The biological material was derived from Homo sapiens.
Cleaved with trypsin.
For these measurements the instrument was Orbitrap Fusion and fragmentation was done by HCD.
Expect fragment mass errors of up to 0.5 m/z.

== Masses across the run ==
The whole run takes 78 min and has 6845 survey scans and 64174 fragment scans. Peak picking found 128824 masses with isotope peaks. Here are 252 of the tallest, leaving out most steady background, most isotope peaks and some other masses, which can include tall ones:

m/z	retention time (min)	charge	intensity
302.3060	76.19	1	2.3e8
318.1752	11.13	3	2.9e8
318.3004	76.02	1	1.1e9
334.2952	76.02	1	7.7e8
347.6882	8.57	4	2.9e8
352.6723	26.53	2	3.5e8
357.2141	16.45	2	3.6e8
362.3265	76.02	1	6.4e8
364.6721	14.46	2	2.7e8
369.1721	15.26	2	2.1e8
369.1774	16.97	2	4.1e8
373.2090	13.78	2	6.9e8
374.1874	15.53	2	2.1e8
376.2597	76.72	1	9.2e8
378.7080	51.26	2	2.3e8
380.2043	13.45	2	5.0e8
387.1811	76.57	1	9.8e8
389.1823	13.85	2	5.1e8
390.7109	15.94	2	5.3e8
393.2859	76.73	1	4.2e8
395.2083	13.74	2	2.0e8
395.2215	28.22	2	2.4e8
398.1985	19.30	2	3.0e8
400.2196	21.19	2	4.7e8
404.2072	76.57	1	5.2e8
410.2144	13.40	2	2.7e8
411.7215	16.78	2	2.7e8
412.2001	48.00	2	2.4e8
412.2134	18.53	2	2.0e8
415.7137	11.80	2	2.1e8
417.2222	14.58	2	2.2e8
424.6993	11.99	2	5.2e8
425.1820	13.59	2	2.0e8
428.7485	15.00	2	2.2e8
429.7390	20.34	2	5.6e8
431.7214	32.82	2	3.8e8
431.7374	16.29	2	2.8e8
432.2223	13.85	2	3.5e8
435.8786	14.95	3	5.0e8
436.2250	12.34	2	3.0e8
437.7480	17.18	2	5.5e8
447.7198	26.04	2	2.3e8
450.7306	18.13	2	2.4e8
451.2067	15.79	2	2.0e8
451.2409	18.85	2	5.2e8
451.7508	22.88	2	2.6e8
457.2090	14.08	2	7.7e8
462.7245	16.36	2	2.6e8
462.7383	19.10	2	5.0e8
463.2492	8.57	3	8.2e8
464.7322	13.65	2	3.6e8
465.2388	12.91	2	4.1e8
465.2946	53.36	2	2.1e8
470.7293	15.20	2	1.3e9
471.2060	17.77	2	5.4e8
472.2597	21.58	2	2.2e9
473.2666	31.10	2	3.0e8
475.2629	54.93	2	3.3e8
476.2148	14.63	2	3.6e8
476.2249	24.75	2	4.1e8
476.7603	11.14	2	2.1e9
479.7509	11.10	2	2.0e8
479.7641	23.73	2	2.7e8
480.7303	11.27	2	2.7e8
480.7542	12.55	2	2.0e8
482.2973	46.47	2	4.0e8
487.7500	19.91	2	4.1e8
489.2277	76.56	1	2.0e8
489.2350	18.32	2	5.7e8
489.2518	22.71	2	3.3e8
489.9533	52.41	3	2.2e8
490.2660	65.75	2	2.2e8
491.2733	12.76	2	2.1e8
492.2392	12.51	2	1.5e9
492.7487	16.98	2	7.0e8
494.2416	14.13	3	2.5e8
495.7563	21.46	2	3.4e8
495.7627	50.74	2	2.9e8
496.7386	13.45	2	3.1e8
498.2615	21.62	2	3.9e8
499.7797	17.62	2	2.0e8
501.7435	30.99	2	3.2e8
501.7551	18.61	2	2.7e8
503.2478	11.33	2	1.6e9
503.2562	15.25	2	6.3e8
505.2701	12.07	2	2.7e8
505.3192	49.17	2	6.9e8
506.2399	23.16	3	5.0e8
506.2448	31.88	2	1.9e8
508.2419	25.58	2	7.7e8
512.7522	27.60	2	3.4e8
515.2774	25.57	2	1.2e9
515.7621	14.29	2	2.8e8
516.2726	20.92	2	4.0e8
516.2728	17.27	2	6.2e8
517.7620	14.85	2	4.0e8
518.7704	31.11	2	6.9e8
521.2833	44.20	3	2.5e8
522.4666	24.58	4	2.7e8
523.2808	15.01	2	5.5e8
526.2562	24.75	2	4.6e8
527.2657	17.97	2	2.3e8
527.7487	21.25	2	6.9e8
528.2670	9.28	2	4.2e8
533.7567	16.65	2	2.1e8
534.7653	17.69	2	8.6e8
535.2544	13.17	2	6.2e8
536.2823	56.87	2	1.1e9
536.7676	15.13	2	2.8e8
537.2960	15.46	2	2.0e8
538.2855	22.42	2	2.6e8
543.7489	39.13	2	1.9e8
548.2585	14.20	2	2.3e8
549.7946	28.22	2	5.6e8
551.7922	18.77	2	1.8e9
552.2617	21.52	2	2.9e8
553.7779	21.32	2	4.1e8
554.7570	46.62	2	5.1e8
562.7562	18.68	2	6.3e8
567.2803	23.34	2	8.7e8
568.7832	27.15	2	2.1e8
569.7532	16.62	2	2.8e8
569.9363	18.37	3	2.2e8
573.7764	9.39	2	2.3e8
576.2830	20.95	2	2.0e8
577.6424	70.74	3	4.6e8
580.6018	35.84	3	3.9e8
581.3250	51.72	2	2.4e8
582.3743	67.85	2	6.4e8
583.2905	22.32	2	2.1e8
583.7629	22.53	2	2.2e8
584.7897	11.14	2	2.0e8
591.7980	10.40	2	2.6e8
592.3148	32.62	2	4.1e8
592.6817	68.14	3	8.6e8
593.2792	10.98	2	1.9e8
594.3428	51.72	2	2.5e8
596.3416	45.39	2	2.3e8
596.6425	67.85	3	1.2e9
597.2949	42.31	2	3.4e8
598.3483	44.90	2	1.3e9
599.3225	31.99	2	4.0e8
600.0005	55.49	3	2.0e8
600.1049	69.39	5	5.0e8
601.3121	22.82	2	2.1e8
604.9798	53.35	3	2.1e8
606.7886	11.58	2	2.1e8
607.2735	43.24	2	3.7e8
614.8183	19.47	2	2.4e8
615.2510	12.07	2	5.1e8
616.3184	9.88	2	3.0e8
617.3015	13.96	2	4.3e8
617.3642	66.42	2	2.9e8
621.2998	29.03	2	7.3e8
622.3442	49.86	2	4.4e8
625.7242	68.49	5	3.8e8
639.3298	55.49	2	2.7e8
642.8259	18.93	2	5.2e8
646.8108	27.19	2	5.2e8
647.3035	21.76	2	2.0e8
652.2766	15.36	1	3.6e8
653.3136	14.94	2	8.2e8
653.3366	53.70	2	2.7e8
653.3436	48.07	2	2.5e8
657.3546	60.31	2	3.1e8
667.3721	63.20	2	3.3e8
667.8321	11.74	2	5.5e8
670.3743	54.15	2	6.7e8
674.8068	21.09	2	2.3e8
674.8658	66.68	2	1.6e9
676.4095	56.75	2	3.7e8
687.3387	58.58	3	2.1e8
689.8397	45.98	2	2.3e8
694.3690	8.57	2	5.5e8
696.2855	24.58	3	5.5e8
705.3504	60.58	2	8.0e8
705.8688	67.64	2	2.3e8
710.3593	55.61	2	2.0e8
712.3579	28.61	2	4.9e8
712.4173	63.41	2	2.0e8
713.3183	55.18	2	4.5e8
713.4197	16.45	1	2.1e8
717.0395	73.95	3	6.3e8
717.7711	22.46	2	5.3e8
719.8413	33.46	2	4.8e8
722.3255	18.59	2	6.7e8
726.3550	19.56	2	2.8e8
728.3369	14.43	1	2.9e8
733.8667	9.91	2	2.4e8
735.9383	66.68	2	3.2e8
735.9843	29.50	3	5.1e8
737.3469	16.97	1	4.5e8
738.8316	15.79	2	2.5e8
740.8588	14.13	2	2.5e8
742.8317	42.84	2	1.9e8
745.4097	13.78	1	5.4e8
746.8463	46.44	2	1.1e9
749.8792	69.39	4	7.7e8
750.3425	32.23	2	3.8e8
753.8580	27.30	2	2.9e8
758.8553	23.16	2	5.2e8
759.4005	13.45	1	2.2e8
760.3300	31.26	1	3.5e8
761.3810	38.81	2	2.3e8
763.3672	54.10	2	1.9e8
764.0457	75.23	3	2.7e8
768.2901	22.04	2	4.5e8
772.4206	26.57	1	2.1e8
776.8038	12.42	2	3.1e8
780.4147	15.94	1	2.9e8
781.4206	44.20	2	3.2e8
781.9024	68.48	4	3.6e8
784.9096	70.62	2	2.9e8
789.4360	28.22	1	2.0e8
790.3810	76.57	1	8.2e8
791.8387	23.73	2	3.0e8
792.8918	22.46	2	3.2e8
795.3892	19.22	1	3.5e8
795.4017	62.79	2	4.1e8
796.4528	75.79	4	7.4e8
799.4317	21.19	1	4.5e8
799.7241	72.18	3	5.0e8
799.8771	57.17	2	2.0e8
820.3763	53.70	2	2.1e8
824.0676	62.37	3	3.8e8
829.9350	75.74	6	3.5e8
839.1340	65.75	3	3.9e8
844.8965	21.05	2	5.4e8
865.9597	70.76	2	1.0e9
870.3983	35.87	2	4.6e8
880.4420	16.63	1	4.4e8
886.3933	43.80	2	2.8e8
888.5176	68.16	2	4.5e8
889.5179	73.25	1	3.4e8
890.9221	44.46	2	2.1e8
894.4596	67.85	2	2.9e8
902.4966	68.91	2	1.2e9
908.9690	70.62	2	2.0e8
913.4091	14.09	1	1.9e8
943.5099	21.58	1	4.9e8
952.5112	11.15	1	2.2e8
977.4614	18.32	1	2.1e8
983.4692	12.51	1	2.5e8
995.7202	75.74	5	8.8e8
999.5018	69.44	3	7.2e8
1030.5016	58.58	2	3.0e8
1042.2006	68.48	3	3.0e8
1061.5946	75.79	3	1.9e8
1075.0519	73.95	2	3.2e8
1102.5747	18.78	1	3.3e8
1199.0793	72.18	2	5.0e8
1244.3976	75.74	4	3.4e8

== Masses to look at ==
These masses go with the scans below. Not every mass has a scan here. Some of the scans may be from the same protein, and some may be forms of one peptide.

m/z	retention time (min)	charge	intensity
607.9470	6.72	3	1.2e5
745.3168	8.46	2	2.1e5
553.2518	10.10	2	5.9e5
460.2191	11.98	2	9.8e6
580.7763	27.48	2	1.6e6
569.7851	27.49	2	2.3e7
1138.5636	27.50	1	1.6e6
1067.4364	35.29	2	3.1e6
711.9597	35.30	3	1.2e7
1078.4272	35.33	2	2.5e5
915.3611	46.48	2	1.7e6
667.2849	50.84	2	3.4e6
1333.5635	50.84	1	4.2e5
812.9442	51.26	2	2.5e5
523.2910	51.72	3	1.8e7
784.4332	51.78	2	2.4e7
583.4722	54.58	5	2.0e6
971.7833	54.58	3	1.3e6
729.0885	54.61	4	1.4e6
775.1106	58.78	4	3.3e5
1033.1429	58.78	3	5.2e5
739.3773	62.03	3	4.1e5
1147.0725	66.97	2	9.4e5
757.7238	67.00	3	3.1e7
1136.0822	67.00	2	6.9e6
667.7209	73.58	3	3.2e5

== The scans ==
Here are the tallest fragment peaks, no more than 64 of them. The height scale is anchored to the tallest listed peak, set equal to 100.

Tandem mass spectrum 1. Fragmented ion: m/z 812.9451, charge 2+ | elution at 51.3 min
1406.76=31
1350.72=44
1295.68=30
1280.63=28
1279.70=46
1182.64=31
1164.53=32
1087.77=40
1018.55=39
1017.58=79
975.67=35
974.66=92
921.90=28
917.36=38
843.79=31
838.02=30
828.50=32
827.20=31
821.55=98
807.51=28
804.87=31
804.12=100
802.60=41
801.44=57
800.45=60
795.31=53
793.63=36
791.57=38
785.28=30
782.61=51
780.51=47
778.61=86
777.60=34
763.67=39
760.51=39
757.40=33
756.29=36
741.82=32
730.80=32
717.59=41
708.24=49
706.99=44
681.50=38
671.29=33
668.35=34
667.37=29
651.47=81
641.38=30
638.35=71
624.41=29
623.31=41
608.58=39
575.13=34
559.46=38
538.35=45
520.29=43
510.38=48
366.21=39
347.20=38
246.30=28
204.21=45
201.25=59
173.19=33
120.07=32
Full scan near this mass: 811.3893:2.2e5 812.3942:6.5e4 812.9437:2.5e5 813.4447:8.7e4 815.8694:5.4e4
Candidates, best first:
* GGQTH[Carbamidomethyl]LGLPVFNTVK	0.90
Peak annotations: 120.07: imm(F) | 246.30: y2 | 347.20: y3 | 520.29: b5-18 | 538.35: b5 | 608.58: y5 | 641.38: y11(2+) | 651.47: b6 | 708.24: b7 | 756.29: y13(2+) | 804.12: parent-18(2+) | 821.55: b8 | 917.36: y8 | 974.66: y9 | 975.67: y9 M+1 | 1017.58: b10 | 1018.55: b10 M+1 | 1087.77: y10 | 1164.53: b11

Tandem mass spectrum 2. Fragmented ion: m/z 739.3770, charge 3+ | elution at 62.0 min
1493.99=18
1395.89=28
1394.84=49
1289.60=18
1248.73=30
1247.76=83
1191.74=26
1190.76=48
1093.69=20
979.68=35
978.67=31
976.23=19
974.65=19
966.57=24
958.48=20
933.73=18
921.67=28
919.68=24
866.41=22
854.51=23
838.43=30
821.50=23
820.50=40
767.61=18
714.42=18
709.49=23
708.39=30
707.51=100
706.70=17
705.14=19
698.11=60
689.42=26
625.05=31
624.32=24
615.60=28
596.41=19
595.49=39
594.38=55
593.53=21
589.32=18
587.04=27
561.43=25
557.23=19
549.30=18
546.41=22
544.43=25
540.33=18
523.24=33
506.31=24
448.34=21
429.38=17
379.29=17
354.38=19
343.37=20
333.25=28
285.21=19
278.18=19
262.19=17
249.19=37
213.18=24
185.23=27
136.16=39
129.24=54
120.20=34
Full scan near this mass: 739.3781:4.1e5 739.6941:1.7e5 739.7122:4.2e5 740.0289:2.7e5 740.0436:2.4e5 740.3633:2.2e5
Candidates, best first:
* LYNTC[Carbamidomethyl]AVFGPDGTLLAK[Carbamidomethyl]YR	0.70
Peak annotations: 120.20: imm(F) | 136.16: imm(Y) | 249.19: a2 | 262.19: y3(2+) | 354.38: y5(2+) | 506.31: y3-17 | 523.24: y3 | 587.04: y10-18(2+) | 594.38: y4 | 615.60: y11-18(2+) | 624.32: a5 or y11(2+) | 698.11: y12(2+) | 707.51: y5 | 708.39: y5 M+1 | 820.50: y6 | 821.50: y6 M+1 | 838.43: b16-18(2+) | 921.67: y7 | 978.67: y8 | 1093.69: y9 | 1190.76: y10 | 1191.74: y10 M+1 | 1247.76: y11 | 1248.73: y11 M+1 | 1394.84: y12 | 1395.89: y12 M+1 | 1493.99: y13

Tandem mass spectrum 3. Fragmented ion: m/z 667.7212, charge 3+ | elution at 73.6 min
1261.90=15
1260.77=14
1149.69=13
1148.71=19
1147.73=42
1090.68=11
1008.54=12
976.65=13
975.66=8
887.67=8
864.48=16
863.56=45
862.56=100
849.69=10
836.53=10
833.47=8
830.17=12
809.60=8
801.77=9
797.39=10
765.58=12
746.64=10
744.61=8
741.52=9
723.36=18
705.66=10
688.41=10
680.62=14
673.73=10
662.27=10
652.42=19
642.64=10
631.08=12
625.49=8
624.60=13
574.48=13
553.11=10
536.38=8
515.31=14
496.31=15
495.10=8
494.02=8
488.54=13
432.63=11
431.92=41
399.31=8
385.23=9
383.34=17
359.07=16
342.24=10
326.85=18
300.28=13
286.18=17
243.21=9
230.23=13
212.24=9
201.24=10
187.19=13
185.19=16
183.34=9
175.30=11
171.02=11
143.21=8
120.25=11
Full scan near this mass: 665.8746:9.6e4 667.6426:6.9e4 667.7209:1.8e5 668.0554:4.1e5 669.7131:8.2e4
Candidates, best first:
* QTLGLEVLGDIPLHLNIR	0.99
Peak annotations: 175.30: y1 | 230.23: b2 | 326.85: y5(2+) | 385.23: y3-17 | 431.92: y7(2+) | 488.54: y8(2+) | 496.31: b5-17 | 515.31: y4 | 574.48: y10(2+) | 631.08: y11(2+) | 652.42: y5 | 680.62: y12(2+) | 723.36: b7-18 | 741.52: b7 | 765.58: y6 | 801.77: y14(2+) | 830.17: y15(2+) | 836.53: b8-18 | 862.56: y7 | 863.56: y7 M+1 | 975.66: y8 | 1008.54: b10-18 | 1090.68: y9 | 1147.73: y10 | 1148.71: y10 M+1 | 1260.77: y11

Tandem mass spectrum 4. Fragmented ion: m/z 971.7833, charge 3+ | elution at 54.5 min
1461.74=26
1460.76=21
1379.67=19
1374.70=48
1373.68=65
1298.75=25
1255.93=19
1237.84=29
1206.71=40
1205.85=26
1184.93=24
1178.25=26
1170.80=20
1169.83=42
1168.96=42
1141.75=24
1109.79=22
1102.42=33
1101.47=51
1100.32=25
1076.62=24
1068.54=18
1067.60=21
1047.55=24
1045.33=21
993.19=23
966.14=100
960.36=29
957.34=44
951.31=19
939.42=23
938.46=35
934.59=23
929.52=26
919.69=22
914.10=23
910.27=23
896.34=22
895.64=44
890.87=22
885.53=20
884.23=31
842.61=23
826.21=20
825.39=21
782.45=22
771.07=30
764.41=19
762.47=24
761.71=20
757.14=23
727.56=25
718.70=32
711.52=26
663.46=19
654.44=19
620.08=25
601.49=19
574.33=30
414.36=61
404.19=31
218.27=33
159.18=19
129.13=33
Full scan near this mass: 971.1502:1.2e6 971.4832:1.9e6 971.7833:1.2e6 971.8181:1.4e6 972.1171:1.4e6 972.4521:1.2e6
Candidates, best first:
* WGC[Carbamidomethyl]VGHGALYHSQSPEAFFAHC[Carbamidomethyl]PGIK	0.99
Peak annotations: 129.13: y1-18 | 404.19: b3 | 414.36: y4 | 574.33: y5 | 620.08: b11(2+) | 663.46: b12(2+) | 711.52: y6 or b19(3+) | 727.56: b13(2+) | 764.41: y7-18 | 771.07: b14(2+) | 782.45: y7 | 825.39: b8 | 884.23: b16(2+) | 890.87: y24(3+) | 919.69: b17(2+) | 929.52: y8 | 938.46: b9 | 939.42: b9 M+1 | 966.14: parent-18(3+) | 993.19: b18(2+) | 1045.33: y18(2+) | 1076.62: y9 | 1101.47: b10 | 1102.42: b10 M+1 | 1255.93: y23(2+) | 1373.68: y12 | 1374.70: y12 M+1 | 1460.76: y13

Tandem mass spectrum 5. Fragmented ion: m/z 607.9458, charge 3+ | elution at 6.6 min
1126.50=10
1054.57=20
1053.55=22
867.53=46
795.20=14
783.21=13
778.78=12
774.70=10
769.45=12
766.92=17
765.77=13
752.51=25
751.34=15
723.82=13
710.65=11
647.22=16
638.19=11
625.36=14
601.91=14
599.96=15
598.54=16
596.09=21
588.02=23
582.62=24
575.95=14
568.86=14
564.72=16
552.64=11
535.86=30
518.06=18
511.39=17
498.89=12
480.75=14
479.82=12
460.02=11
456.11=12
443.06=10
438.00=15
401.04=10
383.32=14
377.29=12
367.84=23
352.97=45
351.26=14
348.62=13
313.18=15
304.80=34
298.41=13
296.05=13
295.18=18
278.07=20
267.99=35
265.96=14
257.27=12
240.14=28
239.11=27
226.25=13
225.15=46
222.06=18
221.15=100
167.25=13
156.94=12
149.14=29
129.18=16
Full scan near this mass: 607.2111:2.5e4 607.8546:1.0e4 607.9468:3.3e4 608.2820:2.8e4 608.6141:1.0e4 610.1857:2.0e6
Candidates, best first:
* QQQQQQGEDGSPQAHR	0.99
Peak annotations: 239.11: b2-18 | 240.14: b2-17 | 257.27: b2 | 304.80: y5(2+) | 383.32: y3 | 498.89: y9(2+) | 511.39: y4 | 535.86: b9(2+) | 752.51: y7 | 769.45: b6 | 867.53: y8 | 1053.55: y10

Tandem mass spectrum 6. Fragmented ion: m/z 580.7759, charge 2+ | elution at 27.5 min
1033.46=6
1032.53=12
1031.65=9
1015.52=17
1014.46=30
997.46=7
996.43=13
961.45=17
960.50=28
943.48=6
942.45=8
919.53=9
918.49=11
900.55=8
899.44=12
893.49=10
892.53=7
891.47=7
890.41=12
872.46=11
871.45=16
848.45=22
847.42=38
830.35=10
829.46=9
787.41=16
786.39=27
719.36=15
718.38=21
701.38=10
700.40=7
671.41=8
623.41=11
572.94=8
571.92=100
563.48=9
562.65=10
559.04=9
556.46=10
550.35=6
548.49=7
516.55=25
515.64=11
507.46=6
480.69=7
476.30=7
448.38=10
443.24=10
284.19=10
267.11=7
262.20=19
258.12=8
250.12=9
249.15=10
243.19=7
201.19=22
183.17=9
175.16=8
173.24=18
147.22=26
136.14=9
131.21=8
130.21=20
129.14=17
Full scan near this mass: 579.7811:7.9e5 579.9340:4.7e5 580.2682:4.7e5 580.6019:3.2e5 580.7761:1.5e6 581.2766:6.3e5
Candidates, best first: not identified

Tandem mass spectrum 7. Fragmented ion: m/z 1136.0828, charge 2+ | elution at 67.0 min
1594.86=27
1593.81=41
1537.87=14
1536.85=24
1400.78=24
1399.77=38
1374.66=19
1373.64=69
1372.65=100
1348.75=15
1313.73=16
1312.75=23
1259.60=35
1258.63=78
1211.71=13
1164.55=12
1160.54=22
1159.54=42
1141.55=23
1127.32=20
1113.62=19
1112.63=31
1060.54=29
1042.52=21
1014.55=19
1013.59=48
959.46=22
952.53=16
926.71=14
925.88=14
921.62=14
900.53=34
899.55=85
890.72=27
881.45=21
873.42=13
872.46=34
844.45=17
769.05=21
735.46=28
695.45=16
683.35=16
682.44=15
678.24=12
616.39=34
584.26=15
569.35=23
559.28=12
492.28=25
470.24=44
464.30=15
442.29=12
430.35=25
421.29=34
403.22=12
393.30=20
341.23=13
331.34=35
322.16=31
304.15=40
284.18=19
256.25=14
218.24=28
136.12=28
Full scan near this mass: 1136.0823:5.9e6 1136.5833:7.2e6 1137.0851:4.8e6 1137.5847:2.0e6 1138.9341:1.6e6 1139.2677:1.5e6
Candidates, best first:
* ASYVAWGHSTVVNPWGEVLAK	0.99
Peak annotations: 136.12: imm(Y) | 218.24: y2 | 304.15: b3-18 | 322.16: b3 | 331.34: y3 | 393.30: a4 | 403.22: b4-18 | 421.29: b4 | 430.35: y4 | 464.30: a5 | 492.28: b5 | 559.28: y5 | 616.39: y6 | 678.24: b6 | 735.46: b7 | 769.05: y14(2+) | 844.45: a8 | 872.46: b8 | 873.42: b8 M+1 | 881.45: y8-18 or y16-18(2+) | 890.72: y16(2+) | 899.55: y8 | 900.53: y8 M+1 | 921.62: b17(2+) | 959.46: b9 | 1013.59: y9 | 1014.55: y9 M+1 | 1042.52: b10-18 | 1060.54: b10 | 1112.63: y10 | 1113.62: y10 M+1 | 1127.32: parent-18(2+) | 1141.55: b11-18 | 1159.54: b11 | 1160.54: b11 M+1 | 1211.71: y11 | 1258.63: b12 | 1259.60: b12 M+1 | 1312.75: y12 | 1313.73: y12 M+1 | 1372.65: b13 | 1373.64: b13 M+1 | 1399.77: y13 | 1400.78: y13 M+1 | 1536.85: y14 | 1537.87: y14 M+1 | 1593.81: y15 | 1594.86: y15 M+1

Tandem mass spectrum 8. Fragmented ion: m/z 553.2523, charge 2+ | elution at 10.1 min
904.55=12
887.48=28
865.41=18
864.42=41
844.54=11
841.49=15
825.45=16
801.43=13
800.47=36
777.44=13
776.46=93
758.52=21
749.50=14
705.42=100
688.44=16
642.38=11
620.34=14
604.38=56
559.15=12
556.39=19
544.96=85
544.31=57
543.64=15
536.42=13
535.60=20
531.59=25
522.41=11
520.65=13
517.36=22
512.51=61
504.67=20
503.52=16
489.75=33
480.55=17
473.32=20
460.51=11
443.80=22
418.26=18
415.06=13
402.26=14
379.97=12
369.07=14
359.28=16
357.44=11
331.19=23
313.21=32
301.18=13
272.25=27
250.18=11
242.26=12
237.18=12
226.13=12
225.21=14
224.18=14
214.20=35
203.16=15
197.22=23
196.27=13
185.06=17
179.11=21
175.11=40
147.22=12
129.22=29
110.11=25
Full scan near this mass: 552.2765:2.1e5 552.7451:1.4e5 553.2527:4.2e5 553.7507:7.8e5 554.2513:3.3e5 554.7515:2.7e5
Candidates, best first:
* QLDEM[Oxidation]NSPR	0.99
Peak annotations: 175.11: y1 | 214.20: a2 | 224.18: b2-18 | 225.21: b2-17 | 237.18: y4(2+) | 242.26: b2 | 272.25: y2 | 359.28: y3 | 473.32: y4 | 544.31: parent-18(2+) | 620.34: y5 | 749.50: y6 | 864.42: y7 | 865.41: y7 M+1

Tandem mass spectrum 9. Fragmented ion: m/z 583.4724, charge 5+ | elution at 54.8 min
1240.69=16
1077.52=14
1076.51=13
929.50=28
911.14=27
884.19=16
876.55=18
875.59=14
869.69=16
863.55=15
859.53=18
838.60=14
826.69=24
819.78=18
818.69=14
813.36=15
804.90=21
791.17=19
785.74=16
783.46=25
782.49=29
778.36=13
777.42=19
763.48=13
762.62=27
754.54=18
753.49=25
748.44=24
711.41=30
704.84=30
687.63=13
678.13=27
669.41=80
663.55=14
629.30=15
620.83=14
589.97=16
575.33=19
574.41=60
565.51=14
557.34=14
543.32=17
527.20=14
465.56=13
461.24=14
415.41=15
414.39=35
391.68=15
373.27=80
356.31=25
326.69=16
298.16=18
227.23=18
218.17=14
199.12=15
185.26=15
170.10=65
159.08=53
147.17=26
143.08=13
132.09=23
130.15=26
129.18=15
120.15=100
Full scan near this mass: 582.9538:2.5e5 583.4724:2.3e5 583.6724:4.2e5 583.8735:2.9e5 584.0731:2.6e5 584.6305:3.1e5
Same neutral mass as scan 4, at another charge and at about the same time. Recurring here: that scan's b12(2+), b16(2+), y4, y5, y7, y8 and y9.
Candidates, best first:
* WGC[Carbamidomethyl]VGHGALYHSQSPEAFFAHC[Carbamidomethyl]PGIK	0.99
Peak annotations: 120.15: imm(F) | 129.18: y1-18 | 130.15: y1-17 | 147.17: y1 | 159.08: imm(W) | 356.31: y6(2+) | 414.39: y4 | 557.34: y5-17 | 574.41: y5 | 575.33: y5 M+1 | 589.97: b16(3+) | 663.55: b12(2+) | 687.63: y12(2+) | 711.41: y6 | 782.49: y7 | 819.78: b15(2+) | 838.60: y15(2+) | 884.19: b16(2+) | 929.50: y8 | 1076.51: y9

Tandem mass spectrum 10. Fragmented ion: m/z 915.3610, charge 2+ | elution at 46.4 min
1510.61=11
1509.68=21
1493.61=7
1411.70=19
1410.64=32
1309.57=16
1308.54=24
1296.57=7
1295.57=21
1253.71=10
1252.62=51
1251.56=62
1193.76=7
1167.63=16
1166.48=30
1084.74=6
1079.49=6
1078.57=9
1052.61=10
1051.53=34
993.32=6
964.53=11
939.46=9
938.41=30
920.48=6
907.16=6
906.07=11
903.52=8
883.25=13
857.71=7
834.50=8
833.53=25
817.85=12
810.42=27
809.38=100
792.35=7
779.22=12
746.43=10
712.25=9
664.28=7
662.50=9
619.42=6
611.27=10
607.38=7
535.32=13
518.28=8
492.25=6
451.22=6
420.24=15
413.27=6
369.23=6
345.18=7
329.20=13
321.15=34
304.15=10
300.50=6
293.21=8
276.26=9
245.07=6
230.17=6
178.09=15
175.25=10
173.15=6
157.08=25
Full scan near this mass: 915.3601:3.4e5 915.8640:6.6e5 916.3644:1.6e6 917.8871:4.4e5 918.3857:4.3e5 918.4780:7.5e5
Candidates, best first:
* C[Carbamidomethyl]C[Carbamidomethyl]VDEDLEPTC[Carbamidomethyl]FER	0.99
Peak annotations: 157.08: y1-18 | 175.25: y1 | 293.21: a2 | 304.15: y2 | 321.15: b2 | 420.24: b3 | 451.22: y3 | 535.32: b4 | 611.27: y4 | 664.28: b5 | 712.25: y5 | 746.43: y12-18(2+) | 779.22: b6 | 792.35: y6-17 | 809.38: y6 | 810.42: y6 M+1 | 920.48: y7-18 | 938.41: y7 | 939.46: y7 M+1 | 993.32: a8 | 1051.53: y8 | 1052.61: y8 M+1 | 1166.48: y9 | 1167.63: y9 M+1 | 1295.57: y10 | 1296.57: y10 M+1 | 1410.64: y11 | 1411.70: y11 M+1 | 1509.68: y12 | 1510.61: y12 M+1

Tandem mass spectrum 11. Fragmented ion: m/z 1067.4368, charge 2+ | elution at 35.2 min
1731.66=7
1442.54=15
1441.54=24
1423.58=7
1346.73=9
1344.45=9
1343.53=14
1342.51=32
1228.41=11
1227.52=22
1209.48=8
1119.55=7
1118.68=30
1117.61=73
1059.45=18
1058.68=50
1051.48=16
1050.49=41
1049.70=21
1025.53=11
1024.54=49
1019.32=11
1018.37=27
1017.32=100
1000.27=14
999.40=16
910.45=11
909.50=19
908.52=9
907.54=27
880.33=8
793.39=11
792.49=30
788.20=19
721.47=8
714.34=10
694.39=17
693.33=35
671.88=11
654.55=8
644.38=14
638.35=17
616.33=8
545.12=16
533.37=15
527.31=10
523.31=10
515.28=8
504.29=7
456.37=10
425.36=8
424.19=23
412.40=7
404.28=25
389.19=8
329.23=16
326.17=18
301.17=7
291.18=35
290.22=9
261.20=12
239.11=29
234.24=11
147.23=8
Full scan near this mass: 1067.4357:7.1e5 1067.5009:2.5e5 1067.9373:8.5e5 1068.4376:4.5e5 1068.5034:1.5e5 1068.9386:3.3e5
Candidates, best first:
* HTGC[Carbamidomethyl]C[Carbamidomethyl]GDNDPIDVC[Carbamidomethyl]EIGSK	0.99
Peak annotations: 147.23: y1 | 234.24: y2 | 239.11: b2 | 291.18: y3 | 404.28: y4 | 456.37: b4 | 515.28: y5-18 | 533.37: y5 | 616.33: b5 | 671.88: b12(2+) | 693.33: y6 | 694.39: y6 M+1 | 721.47: b13(2+) | 788.20: b7 | 792.49: y7 | 793.39: y7 M+1 | 907.54: y8 | 908.52: y8 M+1 | 999.40: b9-18 or y18(2+) | 1017.32: b9 | 1018.37: b9 M+1 | 1058.68: parent-18(2+) | 1117.61: y10 | 1118.68: y10 M+1 | 1209.48: b11-18 | 1227.52: b11 | 1228.41: b11 M+1 | 1342.51: b12 | 1343.53: b12 M+1 | 1346.73: y12 | 1423.58: b13-18 | 1441.54: b13 | 1442.54: b13 M+1

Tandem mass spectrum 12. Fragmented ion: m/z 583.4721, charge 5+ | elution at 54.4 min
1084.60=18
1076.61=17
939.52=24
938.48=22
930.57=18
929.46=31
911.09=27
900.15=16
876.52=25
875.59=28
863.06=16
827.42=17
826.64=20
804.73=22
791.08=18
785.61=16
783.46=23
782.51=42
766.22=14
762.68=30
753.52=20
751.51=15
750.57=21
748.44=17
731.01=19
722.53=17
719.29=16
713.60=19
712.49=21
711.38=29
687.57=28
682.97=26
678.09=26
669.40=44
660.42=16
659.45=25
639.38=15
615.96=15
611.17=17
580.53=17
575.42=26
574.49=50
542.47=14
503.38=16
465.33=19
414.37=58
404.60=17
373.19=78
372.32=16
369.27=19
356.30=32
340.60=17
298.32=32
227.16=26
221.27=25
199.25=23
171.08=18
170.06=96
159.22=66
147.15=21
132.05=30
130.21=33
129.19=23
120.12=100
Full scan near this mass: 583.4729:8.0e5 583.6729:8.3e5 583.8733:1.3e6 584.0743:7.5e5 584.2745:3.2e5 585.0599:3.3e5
The same precursor as scan 9 and at about the same time. Shared peaks include scan 9's y4, y5, y6, y6(2+), y7, y8, y9 and y12(2+).
Candidates, best first:
* WGC[Carbamidomethyl]VGHGALYHSQSPEAFFAHC[Carbamidomethyl]PGIK	0.99
Peak annotations: 120.12: imm(F) | 129.19: y1-18 | 147.15: y1 | 159.22: imm(W) | 356.30: y6(2+) | 414.37: y4 | 465.33: y8(2+) | 503.38: b4 | 574.49: y5 | 687.57: y12(2+) | 711.38: y6 | 731.01: y13(2+) | 782.51: y7 | 783.46: y7 M+1 | 804.73: y22(3+) | 929.46: y8 | 930.57: y8 M+1 | 938.48: b9 | 1076.61: y9

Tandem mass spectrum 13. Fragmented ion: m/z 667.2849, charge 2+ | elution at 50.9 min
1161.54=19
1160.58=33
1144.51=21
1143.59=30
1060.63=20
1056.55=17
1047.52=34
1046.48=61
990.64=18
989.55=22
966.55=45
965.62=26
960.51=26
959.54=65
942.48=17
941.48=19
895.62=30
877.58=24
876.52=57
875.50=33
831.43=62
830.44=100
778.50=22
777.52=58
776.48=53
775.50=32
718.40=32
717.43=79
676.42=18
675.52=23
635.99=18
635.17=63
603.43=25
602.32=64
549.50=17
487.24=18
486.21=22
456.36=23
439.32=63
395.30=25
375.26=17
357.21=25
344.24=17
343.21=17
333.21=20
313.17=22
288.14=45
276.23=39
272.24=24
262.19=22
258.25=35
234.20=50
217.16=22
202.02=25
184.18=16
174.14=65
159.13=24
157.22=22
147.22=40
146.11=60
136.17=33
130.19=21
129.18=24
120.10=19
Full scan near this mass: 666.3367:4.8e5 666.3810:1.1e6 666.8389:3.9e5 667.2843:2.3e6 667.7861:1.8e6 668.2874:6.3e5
Candidates, best first:
* [Acetyl]-MNSELDYYEK	0.99
Peak annotations: 129.18: y1-18 | 136.17: imm(Y) | 146.11: a1 | 147.22: y1 | 174.14: b1 | 276.23: y2 | 288.14: b2 | 357.21: b3-18 | 375.26: b3 | 439.32: y3 | 486.21: b4-18 | 602.32: y4 | 603.43: y4 M+1 | 717.43: y5 | 718.40: y5 M+1 | 830.44: y6 | 831.43: y6 M+1 | 941.48: y7-18 | 959.54: y7 | 960.51: y7 M+1 | 1046.48: y8 | 1047.52: y8 M+1 | 1160.58: y9 | 1161.54: y9 M+1

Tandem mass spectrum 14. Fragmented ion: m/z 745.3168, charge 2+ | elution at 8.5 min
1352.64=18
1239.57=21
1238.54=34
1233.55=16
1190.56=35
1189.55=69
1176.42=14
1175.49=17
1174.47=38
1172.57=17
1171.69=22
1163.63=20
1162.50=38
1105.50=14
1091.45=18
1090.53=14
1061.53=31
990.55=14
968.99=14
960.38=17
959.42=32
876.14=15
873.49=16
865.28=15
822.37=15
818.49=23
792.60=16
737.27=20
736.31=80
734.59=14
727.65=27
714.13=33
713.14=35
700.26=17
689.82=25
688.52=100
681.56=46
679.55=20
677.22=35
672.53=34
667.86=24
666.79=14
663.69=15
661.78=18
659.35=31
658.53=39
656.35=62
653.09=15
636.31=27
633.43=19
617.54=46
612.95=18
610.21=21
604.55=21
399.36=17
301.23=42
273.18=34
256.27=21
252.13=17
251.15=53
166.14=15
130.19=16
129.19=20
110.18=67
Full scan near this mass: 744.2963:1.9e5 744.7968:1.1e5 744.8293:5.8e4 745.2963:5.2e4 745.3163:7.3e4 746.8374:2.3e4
Candidates, best first:
* HYTEHADGLC[Carbamidomethyl]HK, carrying a sodium ion in place of a proton (+21.982 Da) at an undetermined site	0.90
Peak annotations: 129.19: y1-18 | 273.18: a2 | 301.23: b2 | 672.53: b11(2+) | 677.22: y11(2+) | 736.31: parent-18(2+) | 822.37: y7 | 959.42: y8 | 960.38: y8 M+1 | 1189.55: y10 | 1190.56: y10 M+1 | 1352.64: y11

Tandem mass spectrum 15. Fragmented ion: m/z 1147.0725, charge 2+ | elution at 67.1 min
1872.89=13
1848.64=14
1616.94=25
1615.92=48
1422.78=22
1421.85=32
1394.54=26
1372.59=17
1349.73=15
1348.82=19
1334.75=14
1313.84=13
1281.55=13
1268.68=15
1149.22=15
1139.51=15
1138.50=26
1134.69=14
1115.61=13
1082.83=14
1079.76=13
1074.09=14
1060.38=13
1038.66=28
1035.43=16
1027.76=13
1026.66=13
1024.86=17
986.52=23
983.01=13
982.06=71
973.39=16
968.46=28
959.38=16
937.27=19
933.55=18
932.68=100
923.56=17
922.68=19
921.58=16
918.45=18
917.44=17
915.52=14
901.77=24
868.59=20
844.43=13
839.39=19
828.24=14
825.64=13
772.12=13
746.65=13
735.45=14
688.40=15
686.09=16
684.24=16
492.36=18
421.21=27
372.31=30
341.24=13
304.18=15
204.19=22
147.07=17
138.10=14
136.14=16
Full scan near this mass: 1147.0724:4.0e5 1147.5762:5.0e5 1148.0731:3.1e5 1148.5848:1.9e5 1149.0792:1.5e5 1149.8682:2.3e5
Compared with scan 7, the neutral mass is about 21.98 Da heavier. Shared peaks include scan 7's b4, b5, b7 and b9. Shifted by that mass, divided by the ion's charge: scan 7's b17(2+) to 932.68, y8 to 921.58, y10 to 1134.69, y12 to 1334.75, y13 to 1421.85.
Candidates, best first:
* ASYVAWGHSTVVNPWGEVLAK and a sodium ion in place of a proton (+21.982 Da), position not fixed by the fragments	0.90
Peak annotations: 136.14: imm(Y) | 147.07: y1 | 304.18: b3-18 | 421.21: b4 | 492.36: b5 | 735.45: b7 | 844.43: a8 | 901.77: y16(2+) | 921.58: y8 | 932.68: b17(2+) | 937.27: y17(2+) | 959.38: b9 | 982.06: b18(2+) | 986.52: y18(2+) | 1038.66: b19(2+) | 1074.09: b20(2+) | 1134.69: y10 | 1334.75: y12 | 1421.85: y13 | 1422.78: y13 M+1 | 1615.92: y15 | 1616.94: y15 M+1 | 1872.89: y17

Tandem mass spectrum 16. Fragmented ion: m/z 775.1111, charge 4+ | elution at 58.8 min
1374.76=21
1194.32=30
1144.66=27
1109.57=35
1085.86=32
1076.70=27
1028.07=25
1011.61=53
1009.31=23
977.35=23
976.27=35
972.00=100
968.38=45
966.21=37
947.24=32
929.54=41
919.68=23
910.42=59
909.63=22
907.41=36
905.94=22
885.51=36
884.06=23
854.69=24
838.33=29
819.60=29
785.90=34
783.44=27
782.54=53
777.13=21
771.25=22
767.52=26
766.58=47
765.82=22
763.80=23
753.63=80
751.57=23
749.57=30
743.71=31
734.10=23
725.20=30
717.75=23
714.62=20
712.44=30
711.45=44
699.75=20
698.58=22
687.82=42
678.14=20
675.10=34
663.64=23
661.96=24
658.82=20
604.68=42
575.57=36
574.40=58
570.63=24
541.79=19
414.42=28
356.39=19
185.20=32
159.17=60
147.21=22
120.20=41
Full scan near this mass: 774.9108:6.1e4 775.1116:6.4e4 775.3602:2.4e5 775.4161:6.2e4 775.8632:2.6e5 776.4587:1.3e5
Compared with scan 4, this peptide measures about 184.09 Da heavier. Recurring here: scan 4's y4, y5, y7, y8 and y9. Moved by the same mass, divided by the ion's charge: scan 4's b13(2+) to 819.60 (b15(2+) here), b16(2+) to 976.27 (b18(2+) here), b17(2+) to 1011.61 (b19(2+) here).
Candidates, best first:
* SPWGC[Carbamidomethyl]VGHGALYHSQSPEAFFAHC[Carbamidomethyl]PGIK	0.99
Peak annotations: 120.20: imm(F) | 147.21: y1 | 159.17: imm(W) | 185.20: b2 | 356.39: y6(2+) | 414.42: y4 | 574.40: y5 | 675.10: b19(3+) | 711.45: y6 | 782.54: y7 | 783.44: y7 M+1 | 819.60: b15(2+) | 838.33: y15(2+) | 907.41: y16(2+) | 929.54: y8 | 972.00: y26(3+) | 976.27: b18(2+) | 1011.61: b19(2+) | 1076.70: y9 | 1194.32: b22(2+)

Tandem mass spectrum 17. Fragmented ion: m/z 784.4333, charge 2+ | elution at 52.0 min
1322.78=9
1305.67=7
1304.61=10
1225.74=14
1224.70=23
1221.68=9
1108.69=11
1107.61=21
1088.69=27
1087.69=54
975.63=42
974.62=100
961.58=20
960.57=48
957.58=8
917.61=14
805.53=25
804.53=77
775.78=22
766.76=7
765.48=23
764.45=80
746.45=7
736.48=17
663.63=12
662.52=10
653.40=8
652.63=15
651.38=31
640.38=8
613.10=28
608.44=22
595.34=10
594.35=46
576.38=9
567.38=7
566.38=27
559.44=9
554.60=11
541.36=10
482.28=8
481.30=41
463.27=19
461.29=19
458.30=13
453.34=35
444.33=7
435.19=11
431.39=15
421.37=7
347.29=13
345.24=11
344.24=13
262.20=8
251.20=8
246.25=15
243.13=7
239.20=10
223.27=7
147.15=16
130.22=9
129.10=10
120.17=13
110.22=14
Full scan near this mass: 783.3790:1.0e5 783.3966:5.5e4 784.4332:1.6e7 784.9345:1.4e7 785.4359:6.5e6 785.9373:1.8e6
Compared with scan 1, the neutral mass is about 57.02 Da lighter. Recurring here: that scan's y2, y3, y5, y8, y9 and y10. Shifted by that mass: that scan's b5 to 481.30, b6 to 594.35, b7 to 651.38, b8 to 764.45, b10 to 960.57.
Candidates, best first:
* GGQTHLGLPVFNTVK	0.99
Peak annotations: 110.22: imm(H) | 120.17: imm(F) | 129.10: y1-18 | 147.15: y1 | 243.13: b3 | 246.25: y2 | 344.24: b4 | 347.29: y3 | 431.39: b9(2+) | 444.33: y4-17 | 453.34: a5 | 461.29: y4 | 463.27: b5-18 | 481.30: b5 | 482.28: b5 M+1 | 566.38: a6 | 576.38: b6-18 | 594.35: b6 | 595.34: b6 M+1 | 608.44: y5 | 613.10: y11(2+) | 651.38: b7 | 663.63: y12(2+) | 736.48: a8 | 746.45: b8-18 | 764.45: b8 | 765.48: b8 M+1 | 775.78: parent-18(2+) | 804.53: y7 | 805.53: y7 M+1 | 917.61: y8 | 957.58: y9-17 | 960.57: b10 | 961.58: b10 M+1 | 974.62: y9 | 975.63: y9 M+1 | 1087.69: y10 | 1088.69: y10 M+1 | 1107.61: b11 | 1108.69: b11 M+1 | 1221.68: b12 | 1224.70: y11 | 1225.74: y11 M+1 | 1322.78: b13

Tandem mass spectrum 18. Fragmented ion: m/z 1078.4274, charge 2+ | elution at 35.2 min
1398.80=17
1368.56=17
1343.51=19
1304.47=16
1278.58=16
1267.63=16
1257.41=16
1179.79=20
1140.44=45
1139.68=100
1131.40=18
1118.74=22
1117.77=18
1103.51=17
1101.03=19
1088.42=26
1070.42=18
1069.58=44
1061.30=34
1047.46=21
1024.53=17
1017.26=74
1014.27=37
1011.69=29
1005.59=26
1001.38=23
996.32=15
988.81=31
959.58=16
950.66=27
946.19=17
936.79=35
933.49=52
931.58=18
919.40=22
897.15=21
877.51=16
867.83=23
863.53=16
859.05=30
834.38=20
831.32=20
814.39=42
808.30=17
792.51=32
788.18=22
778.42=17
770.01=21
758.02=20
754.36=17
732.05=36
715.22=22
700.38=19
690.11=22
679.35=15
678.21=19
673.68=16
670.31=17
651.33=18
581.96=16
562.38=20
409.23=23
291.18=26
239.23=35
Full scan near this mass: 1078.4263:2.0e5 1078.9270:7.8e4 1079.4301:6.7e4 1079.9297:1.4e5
Candidates, best first:
* HTGC[Carbamidomethyl]C[Carbamidomethyl]GDNDPIDVC[Carbamidomethyl]EIGSK with a sodium ion in place of a proton (+21.982 Da) (unlocalised)	0.40
Peak annotations: 239.23: b2 | 291.18: y3 | 788.18: b7 | 792.51: y7 | 933.49: b16(2+) | 959.58: y17(2+) | 1005.59: b18(2+) | 1017.26: b9 | 1024.53: y9-18 | 1069.58: parent-18(2+) | 1139.68: y10 | 1368.56: y12

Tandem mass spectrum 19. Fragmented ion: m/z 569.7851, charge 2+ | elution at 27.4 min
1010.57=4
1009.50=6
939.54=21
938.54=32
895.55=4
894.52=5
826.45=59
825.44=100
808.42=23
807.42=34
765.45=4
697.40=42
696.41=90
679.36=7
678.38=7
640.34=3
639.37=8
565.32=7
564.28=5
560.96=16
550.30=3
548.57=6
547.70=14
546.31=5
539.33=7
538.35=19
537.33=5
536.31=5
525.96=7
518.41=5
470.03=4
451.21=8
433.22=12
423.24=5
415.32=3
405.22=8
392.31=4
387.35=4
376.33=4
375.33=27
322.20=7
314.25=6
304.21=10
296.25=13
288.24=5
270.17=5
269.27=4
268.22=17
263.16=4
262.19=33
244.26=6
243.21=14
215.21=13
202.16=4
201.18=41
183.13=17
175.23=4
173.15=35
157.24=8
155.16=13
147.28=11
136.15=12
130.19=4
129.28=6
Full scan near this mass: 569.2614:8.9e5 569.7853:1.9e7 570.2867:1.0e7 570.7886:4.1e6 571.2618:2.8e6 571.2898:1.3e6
Candidates, best first:
* EAIEGTYIDK	0.99
Peak annotations: 136.15: imm(Y) | 147.28: y1 | 173.15: a2 | 183.13: b2-18 | 201.18: b2 | 262.19: y2 | 296.25: b3-18 | 314.25: b3 | 375.33: y3 | 376.33: y3 M+1 | 415.32: a4 | 538.35: y4 | 539.33: y4 M+1 | 560.96: parent-18(2+) | 639.37: y5 | 640.34: y5 M+1 | 678.38: y6-18 | 696.41: y6 | 697.40: y6 M+1 | 825.44: y7 | 826.45: y7 M+1 | 938.54: y8 | 939.54: y8 M+1 | 1009.50: y9 | 1010.57: y9 M+1

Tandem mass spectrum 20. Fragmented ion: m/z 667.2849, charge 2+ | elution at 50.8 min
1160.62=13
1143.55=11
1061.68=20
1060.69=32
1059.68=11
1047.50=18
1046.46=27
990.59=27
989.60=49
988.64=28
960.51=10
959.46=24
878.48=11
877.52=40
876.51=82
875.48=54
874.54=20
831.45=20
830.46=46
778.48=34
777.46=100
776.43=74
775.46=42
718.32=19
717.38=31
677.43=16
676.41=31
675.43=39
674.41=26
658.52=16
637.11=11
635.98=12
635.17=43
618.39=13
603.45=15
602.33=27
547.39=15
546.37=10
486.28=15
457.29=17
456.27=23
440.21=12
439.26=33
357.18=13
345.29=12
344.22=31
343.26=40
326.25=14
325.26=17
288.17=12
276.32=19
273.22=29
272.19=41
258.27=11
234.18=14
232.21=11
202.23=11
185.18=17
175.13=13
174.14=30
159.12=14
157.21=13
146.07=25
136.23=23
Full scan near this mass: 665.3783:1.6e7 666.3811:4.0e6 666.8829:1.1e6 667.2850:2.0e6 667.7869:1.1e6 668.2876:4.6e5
The same precursor as scan 13 and at about the same time. Shared peaks include that scan's y2, y3, y4, y5, y6, y7, y8 and y9.
Candidates, best first:
* [Acetyl]-MNSELDYYEK	0.99
Peak annotations: 136.23: imm(Y) | 146.07: a1 | 174.14: b1 | 276.32: y2 | 288.17: b2 | 357.18: b3-18 | 439.26: y3 | 440.21: y3 M+1 | 486.28: b4-18 | 602.33: y4 | 658.52: parent-18(2+) | 717.38: y5 | 718.32: y5 M+1 | 830.46: y6 | 831.45: y6 M+1 | 959.46: y7 | 960.51: y7 M+1 | 1046.46: y8 | 1047.50: y8 M+1 | 1143.55: y9-17 | 1160.62: y9

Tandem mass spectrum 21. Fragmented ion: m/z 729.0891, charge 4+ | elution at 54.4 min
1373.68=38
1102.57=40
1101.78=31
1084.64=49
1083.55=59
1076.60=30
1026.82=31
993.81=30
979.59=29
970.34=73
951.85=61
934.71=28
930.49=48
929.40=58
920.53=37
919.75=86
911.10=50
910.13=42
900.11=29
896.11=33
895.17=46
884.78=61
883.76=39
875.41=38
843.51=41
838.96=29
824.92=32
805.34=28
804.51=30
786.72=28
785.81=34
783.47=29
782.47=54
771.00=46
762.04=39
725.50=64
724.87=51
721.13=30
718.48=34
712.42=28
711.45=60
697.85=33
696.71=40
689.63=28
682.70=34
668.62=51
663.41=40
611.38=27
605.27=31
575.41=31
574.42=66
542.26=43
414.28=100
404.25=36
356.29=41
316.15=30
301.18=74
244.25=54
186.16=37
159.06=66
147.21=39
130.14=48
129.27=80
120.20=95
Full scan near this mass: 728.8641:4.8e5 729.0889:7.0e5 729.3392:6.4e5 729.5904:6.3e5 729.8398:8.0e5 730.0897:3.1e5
Same neutral mass as scan 4, in a different charge state and at about the same time. Recurring here: that scan's b14(2+), b17(2+), y4, y5, y7, y8, y9 and y12.
Candidates, best first:
* WGC[Carbamidomethyl]VGHGALYHSQSPEAFFAHC[Carbamidomethyl]PGIK	0.99
Peak annotations: 120.20: imm(F) | 147.21: y1 | 159.06: imm(W) | 244.25: b2 | 404.25: b3 | 414.28: y4 | 574.42: y5 | 575.41: y5 M+1 | 605.27: y16(3+) | 663.41: b12(2+) | 711.45: y6 | 712.42: y6 M+1 | 721.13: y19(3+) | 724.87: parent-18(4+) | 771.00: b14(2+) | 782.47: y7 | 783.47: y7 M+1 | 910.13: y25(3+) | 919.75: b17(2+) | 929.40: y8 | 979.59: y17-18(2+) | 1076.60: y9 | 1373.68: y12

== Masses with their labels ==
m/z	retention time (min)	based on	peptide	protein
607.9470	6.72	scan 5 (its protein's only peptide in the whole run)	QQQQQQGEDGSPQAHR	AR (rests on one peptide)
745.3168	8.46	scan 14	HYTEHADGLC[Carbamidomethyl]HK + a sodium ion in place of a proton (+21.982 Da) (site open)	YES1
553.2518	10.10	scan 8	QLDEM[Oxidation]NSPR	SULT1E1
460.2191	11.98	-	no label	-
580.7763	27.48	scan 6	no label	-
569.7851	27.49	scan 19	EAIEGTYIDK	RPS11
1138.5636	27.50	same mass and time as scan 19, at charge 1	EAIEGTYIDK	RPS11
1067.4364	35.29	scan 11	HTGC[Carbamidomethyl]C[Carbamidomethyl]GDNDPIDVC[Carbamidomethyl]EIGSK	PPA1
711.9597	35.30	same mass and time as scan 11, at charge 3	HTGC[Carbamidomethyl]C[Carbamidomethyl]GDNDPIDVC[Carbamidomethyl]EIGSK	PPA1
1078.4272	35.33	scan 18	HTGC[Carbamidomethyl]C[Carbamidomethyl]GDNDPIDVC[Carbamidomethyl]EIGSK and a sodium ion in place of a proton (+21.982 Da), position not fixed by the fragments (only a guess)	PPA1, if the peptide is right
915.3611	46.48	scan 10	C[Carbamidomethyl]C[Carbamidomethyl]VDEDLEPTC[Carbamidomethyl]FER	FMO4
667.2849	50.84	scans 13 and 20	[Acetyl]-MNSELDYYEK	SULT1E1
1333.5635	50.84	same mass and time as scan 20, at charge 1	[Acetyl]-MNSELDYYEK	SULT1E1
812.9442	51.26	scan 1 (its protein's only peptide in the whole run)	GGQTH[Carbamidomethyl]LGLPVFNTVK	SUCLG1 (rests on one peptide)
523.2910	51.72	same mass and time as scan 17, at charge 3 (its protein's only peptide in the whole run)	GGQTHLGLPVFNTVK	SUCLG1 (rests on one peptide)
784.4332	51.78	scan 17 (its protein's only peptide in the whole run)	GGQTHLGLPVFNTVK	SUCLG1 (rests on one peptide)
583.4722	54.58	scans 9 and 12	WGC[Carbamidomethyl]VGHGALYHSQSPEAFFAHC[Carbamidomethyl]PGIK	BCKDHB
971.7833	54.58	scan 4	WGC[Carbamidomethyl]VGHGALYHSQSPEAFFAHC[Carbamidomethyl]PGIK	BCKDHB
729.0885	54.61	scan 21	WGC[Carbamidomethyl]VGHGALYHSQSPEAFFAHC[Carbamidomethyl]PGIK	BCKDHB
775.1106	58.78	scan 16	SPWGC[Carbamidomethyl]VGHGALYHSQSPEAFFAHC[Carbamidomethyl]PGIK	BCKDHB
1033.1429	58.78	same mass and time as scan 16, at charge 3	SPWGC[Carbamidomethyl]VGHGALYHSQSPEAFFAHC[Carbamidomethyl]PGIK	BCKDHB
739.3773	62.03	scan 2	LYNTC[Carbamidomethyl]AVFGPDGTLLAK[Carbamidomethyl]YR (uncertain)	NIT2, if the peptide is right
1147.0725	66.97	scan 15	ASYVAWGHSTVVNPWGEVLAK, carrying a sodium ion in place of a proton (+21.982 Da) at an undetermined site	NIT2
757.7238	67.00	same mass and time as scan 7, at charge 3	ASYVAWGHSTVVNPWGEVLAK	NIT2
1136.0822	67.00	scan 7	ASYVAWGHSTVVNPWGEVLAK	NIT2
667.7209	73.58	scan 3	QTLGLEVLGDIPLHLNIR	NUBPL

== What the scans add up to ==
- Scans 4, 9, 12, 16 and 21: 2 peptides of 2-oxoisovalerate dehydrogenase subunit beta, mitochondrial (BCKDHB, P21953). These scans cover residues 184-211 of its 392 residues.
- Scans 8, 13 and 20: 2 peptides of Sulfotransferase 1E1 (SULT1E1, P49888). These scans cover residues 1-10 and 94-102 of its 294 residues.